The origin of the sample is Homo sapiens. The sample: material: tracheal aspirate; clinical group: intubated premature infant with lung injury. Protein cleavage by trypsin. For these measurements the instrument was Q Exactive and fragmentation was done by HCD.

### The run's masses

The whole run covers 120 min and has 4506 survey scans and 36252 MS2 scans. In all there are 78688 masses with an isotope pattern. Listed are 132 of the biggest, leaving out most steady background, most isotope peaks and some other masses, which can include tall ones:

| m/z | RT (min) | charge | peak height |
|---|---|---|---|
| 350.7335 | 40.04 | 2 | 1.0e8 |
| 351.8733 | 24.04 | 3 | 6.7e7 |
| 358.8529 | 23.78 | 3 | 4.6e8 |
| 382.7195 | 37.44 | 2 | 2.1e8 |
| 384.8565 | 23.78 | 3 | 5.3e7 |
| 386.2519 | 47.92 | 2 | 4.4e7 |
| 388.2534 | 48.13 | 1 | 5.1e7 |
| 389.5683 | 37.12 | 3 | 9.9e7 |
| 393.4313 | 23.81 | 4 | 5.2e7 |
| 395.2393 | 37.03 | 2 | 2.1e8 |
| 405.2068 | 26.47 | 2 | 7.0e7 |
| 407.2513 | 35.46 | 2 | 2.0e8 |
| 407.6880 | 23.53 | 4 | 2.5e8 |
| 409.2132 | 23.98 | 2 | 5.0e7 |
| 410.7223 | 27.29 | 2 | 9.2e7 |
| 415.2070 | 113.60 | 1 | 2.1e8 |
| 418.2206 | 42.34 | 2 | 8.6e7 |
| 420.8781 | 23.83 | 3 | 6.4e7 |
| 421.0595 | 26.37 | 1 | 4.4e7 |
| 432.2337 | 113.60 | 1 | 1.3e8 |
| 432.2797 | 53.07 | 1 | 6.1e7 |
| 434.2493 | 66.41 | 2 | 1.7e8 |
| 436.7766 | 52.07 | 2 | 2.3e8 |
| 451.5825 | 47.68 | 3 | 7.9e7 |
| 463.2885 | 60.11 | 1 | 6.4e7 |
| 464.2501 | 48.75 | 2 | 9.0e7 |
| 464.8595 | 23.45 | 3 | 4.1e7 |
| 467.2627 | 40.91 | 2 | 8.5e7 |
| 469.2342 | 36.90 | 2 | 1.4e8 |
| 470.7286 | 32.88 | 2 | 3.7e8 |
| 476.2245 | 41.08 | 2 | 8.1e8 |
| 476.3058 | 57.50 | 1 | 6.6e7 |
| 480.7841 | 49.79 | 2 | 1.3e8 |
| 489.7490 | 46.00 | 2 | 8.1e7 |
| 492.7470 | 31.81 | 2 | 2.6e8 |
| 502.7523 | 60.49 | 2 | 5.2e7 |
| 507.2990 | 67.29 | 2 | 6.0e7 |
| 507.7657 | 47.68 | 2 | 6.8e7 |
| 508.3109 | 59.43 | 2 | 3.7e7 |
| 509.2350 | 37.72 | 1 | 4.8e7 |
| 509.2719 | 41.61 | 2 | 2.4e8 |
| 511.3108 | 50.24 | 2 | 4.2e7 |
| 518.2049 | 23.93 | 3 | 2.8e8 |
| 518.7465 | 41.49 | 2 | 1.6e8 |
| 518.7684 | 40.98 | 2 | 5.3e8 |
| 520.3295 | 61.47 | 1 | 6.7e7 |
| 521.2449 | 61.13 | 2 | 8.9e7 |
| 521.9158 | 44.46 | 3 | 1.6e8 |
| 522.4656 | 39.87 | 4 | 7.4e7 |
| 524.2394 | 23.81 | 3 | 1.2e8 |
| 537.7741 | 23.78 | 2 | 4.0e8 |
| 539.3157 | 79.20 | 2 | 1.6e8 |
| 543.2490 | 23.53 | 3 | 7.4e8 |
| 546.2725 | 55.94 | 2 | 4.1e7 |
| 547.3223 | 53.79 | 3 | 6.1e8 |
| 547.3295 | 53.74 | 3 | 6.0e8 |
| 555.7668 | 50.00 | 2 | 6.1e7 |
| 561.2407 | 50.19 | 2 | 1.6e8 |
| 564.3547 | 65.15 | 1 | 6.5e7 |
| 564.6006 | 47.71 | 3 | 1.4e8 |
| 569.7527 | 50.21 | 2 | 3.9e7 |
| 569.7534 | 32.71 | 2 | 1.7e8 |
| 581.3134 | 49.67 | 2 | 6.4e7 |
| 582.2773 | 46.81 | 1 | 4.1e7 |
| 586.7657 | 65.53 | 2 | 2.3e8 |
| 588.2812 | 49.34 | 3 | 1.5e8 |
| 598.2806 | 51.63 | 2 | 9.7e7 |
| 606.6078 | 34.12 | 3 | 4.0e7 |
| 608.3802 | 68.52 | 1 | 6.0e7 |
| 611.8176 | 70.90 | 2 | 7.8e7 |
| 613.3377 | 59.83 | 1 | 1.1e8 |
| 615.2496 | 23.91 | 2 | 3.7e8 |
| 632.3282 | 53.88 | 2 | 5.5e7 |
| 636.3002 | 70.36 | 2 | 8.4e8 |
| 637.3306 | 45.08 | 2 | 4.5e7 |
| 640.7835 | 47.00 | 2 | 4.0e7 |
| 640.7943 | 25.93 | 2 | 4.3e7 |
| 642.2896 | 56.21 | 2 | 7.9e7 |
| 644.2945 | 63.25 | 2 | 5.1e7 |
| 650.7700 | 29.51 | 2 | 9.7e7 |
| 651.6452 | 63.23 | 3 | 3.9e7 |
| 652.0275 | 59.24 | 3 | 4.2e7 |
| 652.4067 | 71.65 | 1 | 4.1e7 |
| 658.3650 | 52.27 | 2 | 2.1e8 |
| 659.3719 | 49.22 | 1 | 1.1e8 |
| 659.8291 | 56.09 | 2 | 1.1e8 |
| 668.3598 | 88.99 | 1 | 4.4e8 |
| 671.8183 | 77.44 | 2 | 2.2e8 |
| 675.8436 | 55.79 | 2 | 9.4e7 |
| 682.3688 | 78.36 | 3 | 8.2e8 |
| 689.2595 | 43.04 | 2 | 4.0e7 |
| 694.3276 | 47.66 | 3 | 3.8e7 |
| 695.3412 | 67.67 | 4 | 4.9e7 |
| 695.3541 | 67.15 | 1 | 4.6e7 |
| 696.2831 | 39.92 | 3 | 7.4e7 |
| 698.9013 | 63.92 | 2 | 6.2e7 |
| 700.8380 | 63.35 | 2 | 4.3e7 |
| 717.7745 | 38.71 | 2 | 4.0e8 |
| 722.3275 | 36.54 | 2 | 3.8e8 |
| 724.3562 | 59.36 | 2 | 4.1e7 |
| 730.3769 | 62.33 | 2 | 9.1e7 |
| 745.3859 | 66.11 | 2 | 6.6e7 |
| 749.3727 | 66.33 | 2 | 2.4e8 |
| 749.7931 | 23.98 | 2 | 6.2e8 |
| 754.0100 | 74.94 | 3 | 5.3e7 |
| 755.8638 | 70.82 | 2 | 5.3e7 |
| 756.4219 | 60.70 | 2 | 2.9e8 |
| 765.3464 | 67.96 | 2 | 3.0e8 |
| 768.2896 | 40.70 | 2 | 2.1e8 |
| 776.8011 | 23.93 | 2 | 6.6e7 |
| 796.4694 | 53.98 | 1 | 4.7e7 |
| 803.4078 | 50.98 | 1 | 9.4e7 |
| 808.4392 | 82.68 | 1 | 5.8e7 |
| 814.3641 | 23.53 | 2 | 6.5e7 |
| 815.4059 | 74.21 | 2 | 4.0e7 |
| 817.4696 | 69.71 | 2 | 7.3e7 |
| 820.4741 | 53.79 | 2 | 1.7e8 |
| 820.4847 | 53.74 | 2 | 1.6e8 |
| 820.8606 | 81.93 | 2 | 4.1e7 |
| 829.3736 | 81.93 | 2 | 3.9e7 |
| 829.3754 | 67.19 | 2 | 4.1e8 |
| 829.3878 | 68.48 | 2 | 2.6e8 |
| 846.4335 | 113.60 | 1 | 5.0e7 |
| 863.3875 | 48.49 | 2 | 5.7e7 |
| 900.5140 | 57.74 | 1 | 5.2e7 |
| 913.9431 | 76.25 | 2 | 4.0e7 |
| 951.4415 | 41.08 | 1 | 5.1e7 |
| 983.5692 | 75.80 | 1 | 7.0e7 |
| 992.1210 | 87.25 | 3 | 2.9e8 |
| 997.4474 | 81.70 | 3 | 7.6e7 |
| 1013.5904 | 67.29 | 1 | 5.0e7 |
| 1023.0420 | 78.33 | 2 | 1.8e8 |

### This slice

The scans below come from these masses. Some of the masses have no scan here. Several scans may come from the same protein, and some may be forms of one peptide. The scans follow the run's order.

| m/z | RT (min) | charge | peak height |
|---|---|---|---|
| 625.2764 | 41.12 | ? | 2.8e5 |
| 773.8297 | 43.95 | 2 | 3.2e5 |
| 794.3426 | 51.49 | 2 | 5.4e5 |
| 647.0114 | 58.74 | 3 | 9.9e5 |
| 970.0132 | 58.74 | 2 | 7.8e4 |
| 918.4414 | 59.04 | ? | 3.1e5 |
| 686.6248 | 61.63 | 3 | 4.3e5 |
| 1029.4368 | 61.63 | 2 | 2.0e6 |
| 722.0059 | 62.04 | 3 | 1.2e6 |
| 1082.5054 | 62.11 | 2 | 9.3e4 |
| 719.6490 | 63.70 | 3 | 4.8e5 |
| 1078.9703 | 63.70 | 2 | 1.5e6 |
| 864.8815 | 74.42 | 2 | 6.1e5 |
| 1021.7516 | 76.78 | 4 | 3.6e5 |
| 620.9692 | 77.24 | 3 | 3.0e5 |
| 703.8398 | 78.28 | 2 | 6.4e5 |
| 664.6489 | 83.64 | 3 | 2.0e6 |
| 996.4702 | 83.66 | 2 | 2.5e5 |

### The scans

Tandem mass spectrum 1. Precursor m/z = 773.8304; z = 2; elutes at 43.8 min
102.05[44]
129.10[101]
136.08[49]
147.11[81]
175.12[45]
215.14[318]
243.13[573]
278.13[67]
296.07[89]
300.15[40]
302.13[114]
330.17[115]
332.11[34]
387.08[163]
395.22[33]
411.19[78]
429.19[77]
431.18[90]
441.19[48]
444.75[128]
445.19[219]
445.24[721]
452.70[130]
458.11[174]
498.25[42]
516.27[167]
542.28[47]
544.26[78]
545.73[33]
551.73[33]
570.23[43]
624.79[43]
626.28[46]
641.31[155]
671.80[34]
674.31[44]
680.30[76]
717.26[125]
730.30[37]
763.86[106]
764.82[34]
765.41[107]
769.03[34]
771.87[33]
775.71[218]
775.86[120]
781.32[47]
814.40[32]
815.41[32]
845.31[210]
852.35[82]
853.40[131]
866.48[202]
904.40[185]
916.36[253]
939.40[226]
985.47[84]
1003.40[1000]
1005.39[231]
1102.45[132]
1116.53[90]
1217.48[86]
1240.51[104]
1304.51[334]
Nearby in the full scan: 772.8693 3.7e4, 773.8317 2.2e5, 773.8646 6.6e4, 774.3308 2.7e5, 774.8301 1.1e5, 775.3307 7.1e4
Annotation: 175.12: y1, 278.13: y2, 441.19: y3, 570.23: y4, 717.26: y5, 845.31: y6, 916.36: y7, 1003.40: y8, 1102.45: y9, 551.73: y9++, 1217.48: y10, 1304.51: y11, 243.13: b2, 330.17: b3, 445.19: b4, 544.26: b5, 781.32: y6-CH4SO, 939.40: y8-CH4SO, 215.14: a2, 516.27: a5, 764.82: parent-H2O++, 302.13: internal SDV, 332.11: internal ESD, 431.18: internal ESDV, 102.05: immonium E, 136.08: immonium Y
Suggested sequence: LESDVSAQM[+15.9949]EYCR (very strong, 99%)

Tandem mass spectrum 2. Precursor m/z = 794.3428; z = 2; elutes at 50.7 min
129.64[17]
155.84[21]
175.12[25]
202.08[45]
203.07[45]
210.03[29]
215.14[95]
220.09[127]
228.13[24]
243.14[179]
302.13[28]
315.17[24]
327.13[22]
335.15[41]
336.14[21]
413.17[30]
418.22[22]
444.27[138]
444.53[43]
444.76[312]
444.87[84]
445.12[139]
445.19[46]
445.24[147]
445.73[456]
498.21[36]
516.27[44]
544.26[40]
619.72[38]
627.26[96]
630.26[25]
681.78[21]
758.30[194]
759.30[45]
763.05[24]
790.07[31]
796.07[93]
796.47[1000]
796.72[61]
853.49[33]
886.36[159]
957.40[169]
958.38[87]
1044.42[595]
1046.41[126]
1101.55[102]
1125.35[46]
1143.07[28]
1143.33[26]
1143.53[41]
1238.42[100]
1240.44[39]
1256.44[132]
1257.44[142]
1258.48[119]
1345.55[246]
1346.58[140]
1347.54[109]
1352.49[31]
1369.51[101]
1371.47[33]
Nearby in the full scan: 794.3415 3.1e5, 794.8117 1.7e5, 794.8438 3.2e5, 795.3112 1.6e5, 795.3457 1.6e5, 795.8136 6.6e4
Against scan 1, the neutral mass is about 41.02 Da heavier. Shared peaks include that scan's b2, b5 and y1. Shifted by that mass: scan 1's y5 to 758.30, y6 to 886.36, y7 to 957.40, y8 to 1044.42, y11 to 1345.55.
Annotation: 175.12: y1, 335.15: y2, 498.21: y3, 627.26: y4, 758.30: y5, 886.36: y6, 957.40: y7, 1044.42: y8, 1345.55: y11, 243.14: b2, 544.26: b5, 215.14: a2, 516.27: a5, 302.13: internal SDV
Suggested sequence: LESDVSAQMEYC[+57.0215]R (very strong, 99%)

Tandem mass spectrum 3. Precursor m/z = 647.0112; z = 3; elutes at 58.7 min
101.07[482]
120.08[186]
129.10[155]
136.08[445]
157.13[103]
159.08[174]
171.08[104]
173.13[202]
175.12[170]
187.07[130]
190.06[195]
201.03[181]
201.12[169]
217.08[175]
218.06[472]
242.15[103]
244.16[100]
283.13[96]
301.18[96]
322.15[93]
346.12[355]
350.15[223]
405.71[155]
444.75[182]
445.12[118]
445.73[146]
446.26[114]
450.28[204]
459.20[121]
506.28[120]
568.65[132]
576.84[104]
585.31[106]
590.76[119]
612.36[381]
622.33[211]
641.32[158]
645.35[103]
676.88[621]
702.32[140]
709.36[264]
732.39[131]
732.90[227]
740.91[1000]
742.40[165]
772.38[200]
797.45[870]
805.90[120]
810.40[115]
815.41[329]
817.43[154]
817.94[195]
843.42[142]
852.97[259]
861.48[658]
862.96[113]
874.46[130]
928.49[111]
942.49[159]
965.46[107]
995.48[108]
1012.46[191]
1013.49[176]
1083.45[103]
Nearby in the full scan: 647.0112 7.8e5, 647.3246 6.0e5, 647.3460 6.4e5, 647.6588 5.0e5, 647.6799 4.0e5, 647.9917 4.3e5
Annotation: 175.12: y1, 576.84: y9++, 612.36: y10++, 676.88: y11++, 740.91: y12++, 797.45: y13++, 861.48: y14++, 218.06: b2, 346.12: b3, 459.20: b4, 1013.49: b9, 732.39: y12-NH3++, 852.97: y14-NH3++, 190.06: a2, 242.15: internal QL, 101.07: immonium Q, 732.90: y12-NH3++ M+1
Suggested sequence: GC[+57.0215]QLQEALLQQERPIR (very strong, 99%)

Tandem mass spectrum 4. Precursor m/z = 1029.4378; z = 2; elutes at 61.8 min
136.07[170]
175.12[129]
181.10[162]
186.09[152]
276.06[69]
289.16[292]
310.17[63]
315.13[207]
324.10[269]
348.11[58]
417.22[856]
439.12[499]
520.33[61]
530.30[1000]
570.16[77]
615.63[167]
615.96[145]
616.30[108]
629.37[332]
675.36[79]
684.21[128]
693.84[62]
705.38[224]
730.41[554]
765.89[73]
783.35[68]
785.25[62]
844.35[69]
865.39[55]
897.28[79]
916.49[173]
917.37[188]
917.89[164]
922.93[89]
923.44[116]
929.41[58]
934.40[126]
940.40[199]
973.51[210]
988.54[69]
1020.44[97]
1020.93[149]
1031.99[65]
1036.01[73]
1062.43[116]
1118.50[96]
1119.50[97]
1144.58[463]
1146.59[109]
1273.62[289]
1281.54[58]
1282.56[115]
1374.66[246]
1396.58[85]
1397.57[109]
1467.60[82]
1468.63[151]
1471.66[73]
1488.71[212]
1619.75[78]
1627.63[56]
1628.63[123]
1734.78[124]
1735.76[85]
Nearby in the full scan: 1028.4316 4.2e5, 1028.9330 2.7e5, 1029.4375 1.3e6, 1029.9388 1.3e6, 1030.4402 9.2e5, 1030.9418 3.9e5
Annotation: 175.12: y1, 289.16: y2, 417.22: y3, 530.30: y4, 629.37: y5, 730.41: y6, 916.49: y7, 973.51: y8, 1144.58: y10, 1273.62: y11, 1374.66: y12, 1488.71: y13, 1619.75: y14, 1734.78: y15, 324.10: b2, 439.12: b3, 570.16: b4, 684.21: b5, 785.25: b6, 1020.93: parent-NH3++, 276.06: internal C[+57.0215]D, 136.07: immonium Y
Suggested sequence: YC[+57.0215]DMNTENGGWTVIQNR (very strong, 99%)

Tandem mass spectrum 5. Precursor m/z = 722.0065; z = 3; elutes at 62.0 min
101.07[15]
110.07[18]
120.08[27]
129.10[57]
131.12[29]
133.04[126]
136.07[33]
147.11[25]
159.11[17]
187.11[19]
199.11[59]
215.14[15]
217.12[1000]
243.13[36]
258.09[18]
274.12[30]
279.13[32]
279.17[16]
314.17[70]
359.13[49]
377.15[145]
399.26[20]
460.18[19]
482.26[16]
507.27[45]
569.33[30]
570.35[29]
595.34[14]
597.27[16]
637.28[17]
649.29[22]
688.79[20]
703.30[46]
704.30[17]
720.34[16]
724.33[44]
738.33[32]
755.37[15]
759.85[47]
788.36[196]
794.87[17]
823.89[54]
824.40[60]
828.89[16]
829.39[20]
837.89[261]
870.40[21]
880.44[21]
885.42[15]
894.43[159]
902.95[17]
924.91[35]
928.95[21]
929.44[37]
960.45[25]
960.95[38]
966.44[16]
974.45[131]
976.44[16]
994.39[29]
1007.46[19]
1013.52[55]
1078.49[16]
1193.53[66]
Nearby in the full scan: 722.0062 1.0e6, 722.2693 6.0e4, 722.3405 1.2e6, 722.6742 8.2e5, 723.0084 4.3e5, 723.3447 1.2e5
Annotation: 217.12: y2, 377.15: y3, 870.40: b9, 1007.46: b10, 1078.49: b11, 1193.53: b12, 597.27: b12++, 703.30: b14++, 759.85: b15++, 788.36: b16++, 837.89: b17++, 894.43: b18++, 974.45: b19++, 199.11: y2-H2O, 359.13: y3-H2O, 637.28: b13-NH3++, 828.89: b17-H2O++, 829.39: b17-NH3++, 885.42: b18-H2O++, 258.09: internal C[+57.0215]P, 274.12: internal C[+57.0215]L, 482.26: internal PDLGV, 595.34: internal PDLGVL, 110.07: immonium H, 133.04: immonium C(cam)
Suggested sequence: KAPDAGGC[+57.0215]LHADPDLGVLC[+57.0215]PT (very strong, 99%)

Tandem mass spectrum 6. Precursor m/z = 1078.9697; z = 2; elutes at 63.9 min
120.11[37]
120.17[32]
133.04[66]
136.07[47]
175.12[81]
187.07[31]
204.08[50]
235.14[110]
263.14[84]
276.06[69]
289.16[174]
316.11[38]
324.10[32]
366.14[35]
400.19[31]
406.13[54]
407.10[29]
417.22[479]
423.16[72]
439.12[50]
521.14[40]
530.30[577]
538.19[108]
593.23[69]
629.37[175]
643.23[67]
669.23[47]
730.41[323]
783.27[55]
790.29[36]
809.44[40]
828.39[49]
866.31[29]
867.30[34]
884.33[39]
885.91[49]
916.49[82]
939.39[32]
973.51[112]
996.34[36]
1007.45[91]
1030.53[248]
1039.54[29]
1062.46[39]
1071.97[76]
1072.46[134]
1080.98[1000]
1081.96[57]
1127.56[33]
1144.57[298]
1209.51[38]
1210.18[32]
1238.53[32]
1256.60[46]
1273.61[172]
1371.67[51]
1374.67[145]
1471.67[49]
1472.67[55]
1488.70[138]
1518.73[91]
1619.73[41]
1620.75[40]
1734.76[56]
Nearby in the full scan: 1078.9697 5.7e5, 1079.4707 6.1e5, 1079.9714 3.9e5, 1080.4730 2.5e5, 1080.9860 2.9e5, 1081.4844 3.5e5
Against scan 4, this peptide measures about 99.06 Da heavier. The peaks in common include that scan's y6, y7, y8, y10, y11, y12, y13 and y15. Shifted by that mass: that scan's b2 to 423.16 (b3 here), b3 to 538.19 (b4 here), b4 to 669.23 (b5 here), b5 to 783.27 (b6 here).
Annotation: 175.12: y1, 289.16: y2, 417.22: y3, 530.30: y4, 629.37: y5, 730.41: y6, 916.49: y7, 973.51: y8, 1030.53: y9, 1144.57: y10, 1273.61: y11, 1374.67: y12, 1488.70: y13, 1734.76: y15, 263.14: b2, 423.16: b3, 538.19: b4, 669.23: b5, 783.27: b6, 400.19: y3-NH3, 1127.56: y10-NH3, 1471.67: y13-NH3, 939.39: y16-NH3++, 866.31: b7-H2O, 867.30: b7-NH3, 996.34: b8-NH3, 235.14: a2, 276.06: internal C[+57.0215]D, 324.10: internal YC[+57.0215], 407.10: internal C[+57.0215]DM, 439.12: internal YC[+57.0215]D, 521.14: internal C[+57.0215]DMN, 133.04: immonium C(cam), 136.07: immonium Y, 1472.67: y13-NH3 M+1
Suggested sequence: VYC[+57.0215]DMNTENGGWTVIQNR (very strong, 99%)

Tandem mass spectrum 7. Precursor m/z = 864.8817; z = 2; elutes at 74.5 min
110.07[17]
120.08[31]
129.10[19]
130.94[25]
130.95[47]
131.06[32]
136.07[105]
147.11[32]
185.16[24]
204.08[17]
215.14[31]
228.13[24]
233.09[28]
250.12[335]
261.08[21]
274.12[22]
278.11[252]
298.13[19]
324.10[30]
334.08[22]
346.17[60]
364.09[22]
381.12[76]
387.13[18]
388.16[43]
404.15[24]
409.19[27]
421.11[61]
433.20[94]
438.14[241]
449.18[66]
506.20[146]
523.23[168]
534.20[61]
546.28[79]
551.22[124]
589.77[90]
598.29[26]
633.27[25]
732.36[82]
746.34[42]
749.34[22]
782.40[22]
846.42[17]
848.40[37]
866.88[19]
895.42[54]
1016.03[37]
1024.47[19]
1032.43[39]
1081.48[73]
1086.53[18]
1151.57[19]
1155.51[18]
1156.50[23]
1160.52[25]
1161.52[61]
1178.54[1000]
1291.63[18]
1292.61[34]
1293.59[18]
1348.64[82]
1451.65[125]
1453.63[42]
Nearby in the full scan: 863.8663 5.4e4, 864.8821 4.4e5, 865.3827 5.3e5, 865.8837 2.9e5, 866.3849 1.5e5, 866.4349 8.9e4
Annotation: 147.11: y1, 433.20: y4, 546.28: y5, 732.36: y6, 895.42: y7, 1024.47: y8, 1081.48: y9, 1178.54: y10, 589.77: y10++, 1348.64: y12, 1451.65: y13, 278.11: b2, 381.12: b3, 438.14: b4, 551.22: b5, 129.10: y1-H2O, 1160.52: y10-H2O, 1161.52: y10-NH3, 261.08: b2-NH3, 364.09: b3-NH3, 421.11: b4-NH3, 534.20: b5-NH3, 250.12: a2, 523.23: a5, 274.12: internal CGL, 324.10: internal YCG, 746.34: internal PGEYWL, 136.07: immonium Y
Suggested sequence: NYCGLPGEYWLGNDK (very strong, 99%)

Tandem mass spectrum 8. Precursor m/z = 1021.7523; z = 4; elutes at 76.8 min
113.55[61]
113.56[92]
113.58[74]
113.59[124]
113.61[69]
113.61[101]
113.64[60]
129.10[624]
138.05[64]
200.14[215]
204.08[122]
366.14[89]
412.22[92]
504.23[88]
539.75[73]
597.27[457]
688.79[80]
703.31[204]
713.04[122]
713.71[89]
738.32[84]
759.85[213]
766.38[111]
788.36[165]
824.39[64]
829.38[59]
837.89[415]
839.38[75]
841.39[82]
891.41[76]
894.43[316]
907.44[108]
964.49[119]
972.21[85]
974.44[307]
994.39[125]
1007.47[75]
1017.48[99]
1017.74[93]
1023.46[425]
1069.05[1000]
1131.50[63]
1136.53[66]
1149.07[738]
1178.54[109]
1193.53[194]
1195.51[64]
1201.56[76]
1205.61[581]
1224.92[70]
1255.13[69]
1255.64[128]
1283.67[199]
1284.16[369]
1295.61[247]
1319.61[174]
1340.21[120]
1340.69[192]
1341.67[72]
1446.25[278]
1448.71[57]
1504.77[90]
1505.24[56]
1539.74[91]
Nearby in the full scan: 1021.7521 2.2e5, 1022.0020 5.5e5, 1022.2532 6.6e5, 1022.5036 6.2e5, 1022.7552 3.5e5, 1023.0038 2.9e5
Compared with scan 5, this peptide measures about 1919.98 Da heavier. Recurring here: that scan's b12, b12++, b14++, b15++, b16++, b17++, b18++ and b19++.
Annotation: 1069.05: y18++, 713.04: y18+++, 1149.07: y19++, 766.38: y19+++, 1205.61: y20++, 1283.67: y22++, 1340.21: y23++, 1446.25: y25++, 964.49: y25+++, 1224.92: y33+++, 1295.61: y35+++, 200.14: b2, 412.22: b4, 1007.47: b10, 504.23: b10++, 539.75: b11++, 1193.53: b12, 597.27: b12++, 703.31: b14++, 759.85: b15++, 788.36: b16++, 837.89: b17++, 894.43: b18++, 974.44: b19++, 829.38: b17-NH3++, 1017.48: parent-NH3++++, 1017.74: parent-NH3++++ M+1, 1284.16: y22++ M+1
Suggested sequence: KAPDAGGC[+57.0215]LHADPDLGVLC[+57.0215]PTGC[+57.0215]QLQEALLQQERPIR (strong, 90%)

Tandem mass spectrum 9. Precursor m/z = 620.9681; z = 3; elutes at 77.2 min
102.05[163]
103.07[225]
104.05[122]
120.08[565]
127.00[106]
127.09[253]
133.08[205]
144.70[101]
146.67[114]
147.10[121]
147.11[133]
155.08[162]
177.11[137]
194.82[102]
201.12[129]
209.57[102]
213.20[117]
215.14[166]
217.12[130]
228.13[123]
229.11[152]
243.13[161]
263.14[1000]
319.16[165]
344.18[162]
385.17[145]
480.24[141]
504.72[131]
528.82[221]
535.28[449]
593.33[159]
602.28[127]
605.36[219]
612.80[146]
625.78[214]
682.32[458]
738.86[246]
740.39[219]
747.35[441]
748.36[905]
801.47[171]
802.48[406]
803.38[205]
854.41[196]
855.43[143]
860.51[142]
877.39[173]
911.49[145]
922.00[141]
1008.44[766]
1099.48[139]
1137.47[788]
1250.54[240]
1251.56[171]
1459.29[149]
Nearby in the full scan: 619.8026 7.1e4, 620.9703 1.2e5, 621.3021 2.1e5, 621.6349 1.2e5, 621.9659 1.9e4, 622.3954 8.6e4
Annotation: 147.11: y1, 319.16: y3, 748.36: y6, 877.39: y7, 1008.44: y8, 504.72: y8++, 1137.47: y9, 625.78: y10++, 682.32: y11++, 738.86: y12++, 803.38: y13++, 155.08: b2, 385.17: b4, 480.24: b5-H2O, 593.33: b6-H2O, 127.09: a2, 228.13: a3, 102.05: immonium E, 104.05: immonium M
Suggested sequence: GPTELLIEMEDWKGDK (very strong, 99%)

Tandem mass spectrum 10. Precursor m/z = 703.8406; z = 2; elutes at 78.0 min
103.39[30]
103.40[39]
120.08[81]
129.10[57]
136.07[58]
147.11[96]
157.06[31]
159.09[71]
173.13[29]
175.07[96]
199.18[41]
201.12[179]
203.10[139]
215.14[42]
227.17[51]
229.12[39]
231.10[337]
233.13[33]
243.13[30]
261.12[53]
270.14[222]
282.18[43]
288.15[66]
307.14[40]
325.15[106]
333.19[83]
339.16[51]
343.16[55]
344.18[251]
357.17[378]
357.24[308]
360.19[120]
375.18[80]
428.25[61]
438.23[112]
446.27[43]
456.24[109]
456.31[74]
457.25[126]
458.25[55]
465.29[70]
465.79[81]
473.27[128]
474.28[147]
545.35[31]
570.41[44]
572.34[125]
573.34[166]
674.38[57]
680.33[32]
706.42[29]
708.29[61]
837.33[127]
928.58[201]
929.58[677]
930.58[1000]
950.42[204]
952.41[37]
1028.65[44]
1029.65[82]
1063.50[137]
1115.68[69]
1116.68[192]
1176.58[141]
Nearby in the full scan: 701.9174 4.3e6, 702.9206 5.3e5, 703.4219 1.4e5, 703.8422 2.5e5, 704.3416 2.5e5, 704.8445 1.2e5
Annotation: 147.11: y1, 333.19: y2, 708.29: y5, 837.33: y6, 950.42: y7, 1063.50: y8, 1176.58: y9, 231.10: b2, 344.18: b3, 129.10: y1-H2O, 203.10: a2, 159.09: immonium W
Suggested sequence: TELLIEMEDWK (very strong, 99%)

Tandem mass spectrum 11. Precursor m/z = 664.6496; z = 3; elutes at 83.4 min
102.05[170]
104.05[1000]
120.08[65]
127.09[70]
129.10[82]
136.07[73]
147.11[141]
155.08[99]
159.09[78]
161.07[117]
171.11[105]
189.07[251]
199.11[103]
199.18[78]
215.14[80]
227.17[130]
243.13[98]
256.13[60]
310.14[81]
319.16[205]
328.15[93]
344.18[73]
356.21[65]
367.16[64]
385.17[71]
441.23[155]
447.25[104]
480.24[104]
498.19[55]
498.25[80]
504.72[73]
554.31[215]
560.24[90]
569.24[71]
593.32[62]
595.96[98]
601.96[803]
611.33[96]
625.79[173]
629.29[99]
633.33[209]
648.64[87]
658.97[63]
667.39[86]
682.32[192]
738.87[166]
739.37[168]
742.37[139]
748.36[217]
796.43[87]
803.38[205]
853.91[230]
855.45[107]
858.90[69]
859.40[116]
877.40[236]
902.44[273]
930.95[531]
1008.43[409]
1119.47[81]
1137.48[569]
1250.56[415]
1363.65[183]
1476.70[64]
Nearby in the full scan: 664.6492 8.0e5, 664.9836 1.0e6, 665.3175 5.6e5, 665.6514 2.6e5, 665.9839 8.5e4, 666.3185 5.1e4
Against scan 9, this peptide measures about 131.04 Da heavier. Shared peaks include that scan's y7, y8, y8++, y9, y10++, y11++, y12++ and y13++.
Annotation: 147.11: y1, 319.16: y3, 447.25: y4, 633.33: y5, 748.36: y6, 877.40: y7, 1008.43: y8, 504.72: y8++, 1137.48: y9, 569.24: y9++, 1250.56: y10, 625.79: y10++, 1363.65: y11, 682.32: y11++, 738.87: y12++, 803.38: y13++, 853.91: y14++, 902.44: y15++, 601.96: y15+++, 930.95: y16++, 189.07: b2, 629.29: b6, 742.37: b7, 855.45: b8, 129.10: y1-H2O, 1119.47: y9-H2O, 560.24: y9-H2O++, 498.19: b5-H2O, 161.07: a2, 658.97: parent-NH3+++, 127.09: internal GP-CO, 155.08: internal GP, 171.11: internal PT-CO, 199.11: internal PT, 199.18: internal LL-CO, 215.14: internal EL-CO, 227.17: internal LL, 243.13: internal EL, 256.13: internal GPT, 310.14: internal PTE-H2O, 328.15: internal PTE, 344.18: internal TEL, 356.21: internal ELL, 385.17: internal GPTE, 441.23: internal PTEL, 554.31: internal PTELL, 667.39: internal PTELLI, 102.05: immonium E, 104.05: immonium M, 159.09: immonium W, 739.37: y12++ M+1
Suggested sequence: MGPTELLIEMEDWKGDK (very strong, 99%)

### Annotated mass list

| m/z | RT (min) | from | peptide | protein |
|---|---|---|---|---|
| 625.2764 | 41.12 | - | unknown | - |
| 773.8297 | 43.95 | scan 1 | LESDVSAQM[+15.9949]EYCR | FGB |
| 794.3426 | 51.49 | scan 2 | LESDVSAQMEYC[+57.0215]R | FGB |
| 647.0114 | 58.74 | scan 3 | GC[+57.0215]QLQEALLQQERPIR | FGB |
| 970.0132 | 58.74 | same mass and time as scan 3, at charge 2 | GC[+57.0215]QLQEALLQQERPIR | FGB |
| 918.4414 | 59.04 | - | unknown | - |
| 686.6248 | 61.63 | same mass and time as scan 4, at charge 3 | YC[+57.0215]DMNTENGGWTVIQNR | FGB |
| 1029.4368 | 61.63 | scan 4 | YC[+57.0215]DMNTENGGWTVIQNR | FGB |
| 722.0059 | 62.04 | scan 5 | KAPDAGGC[+57.0215]LHADPDLGVLC[+57.0215]PT | FGB |
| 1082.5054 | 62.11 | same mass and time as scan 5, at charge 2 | KAPDAGGC[+57.0215]LHADPDLGVLC[+57.0215]PT | FGB |
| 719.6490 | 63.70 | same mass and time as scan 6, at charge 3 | VYC[+57.0215]DMNTENGGWTVIQNR | FGB |
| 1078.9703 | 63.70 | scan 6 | VYC[+57.0215]DMNTENGGWTVIQNR | FGB |
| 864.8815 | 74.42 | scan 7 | NYCGLPGEYWLGNDK | FGB |
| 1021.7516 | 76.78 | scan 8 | KAPDAGGC[+57.0215]LHADPDLGVLC[+57.0215]PTGC[+57.0215]QLQEALLQQERPIR | FGB |
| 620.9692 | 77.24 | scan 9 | GPTELLIEMEDWKGDK | FGB |
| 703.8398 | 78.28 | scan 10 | TELLIEMEDWK | FGB |
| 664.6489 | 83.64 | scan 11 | MGPTELLIEMEDWKGDK | FGB |
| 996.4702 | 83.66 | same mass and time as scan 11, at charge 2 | MGPTELLIEMEDWKGDK | FGB |

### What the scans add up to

- Scans 1, 2, 3, 4, 5, 6, 7, 8, 9, 10 and 11: 10 peptides of Fibrinogen beta chain (FGB, P02675). These scans cover residues 88-124, 212-224, 268-285, 314-328 and 335-351 of its 491 residues.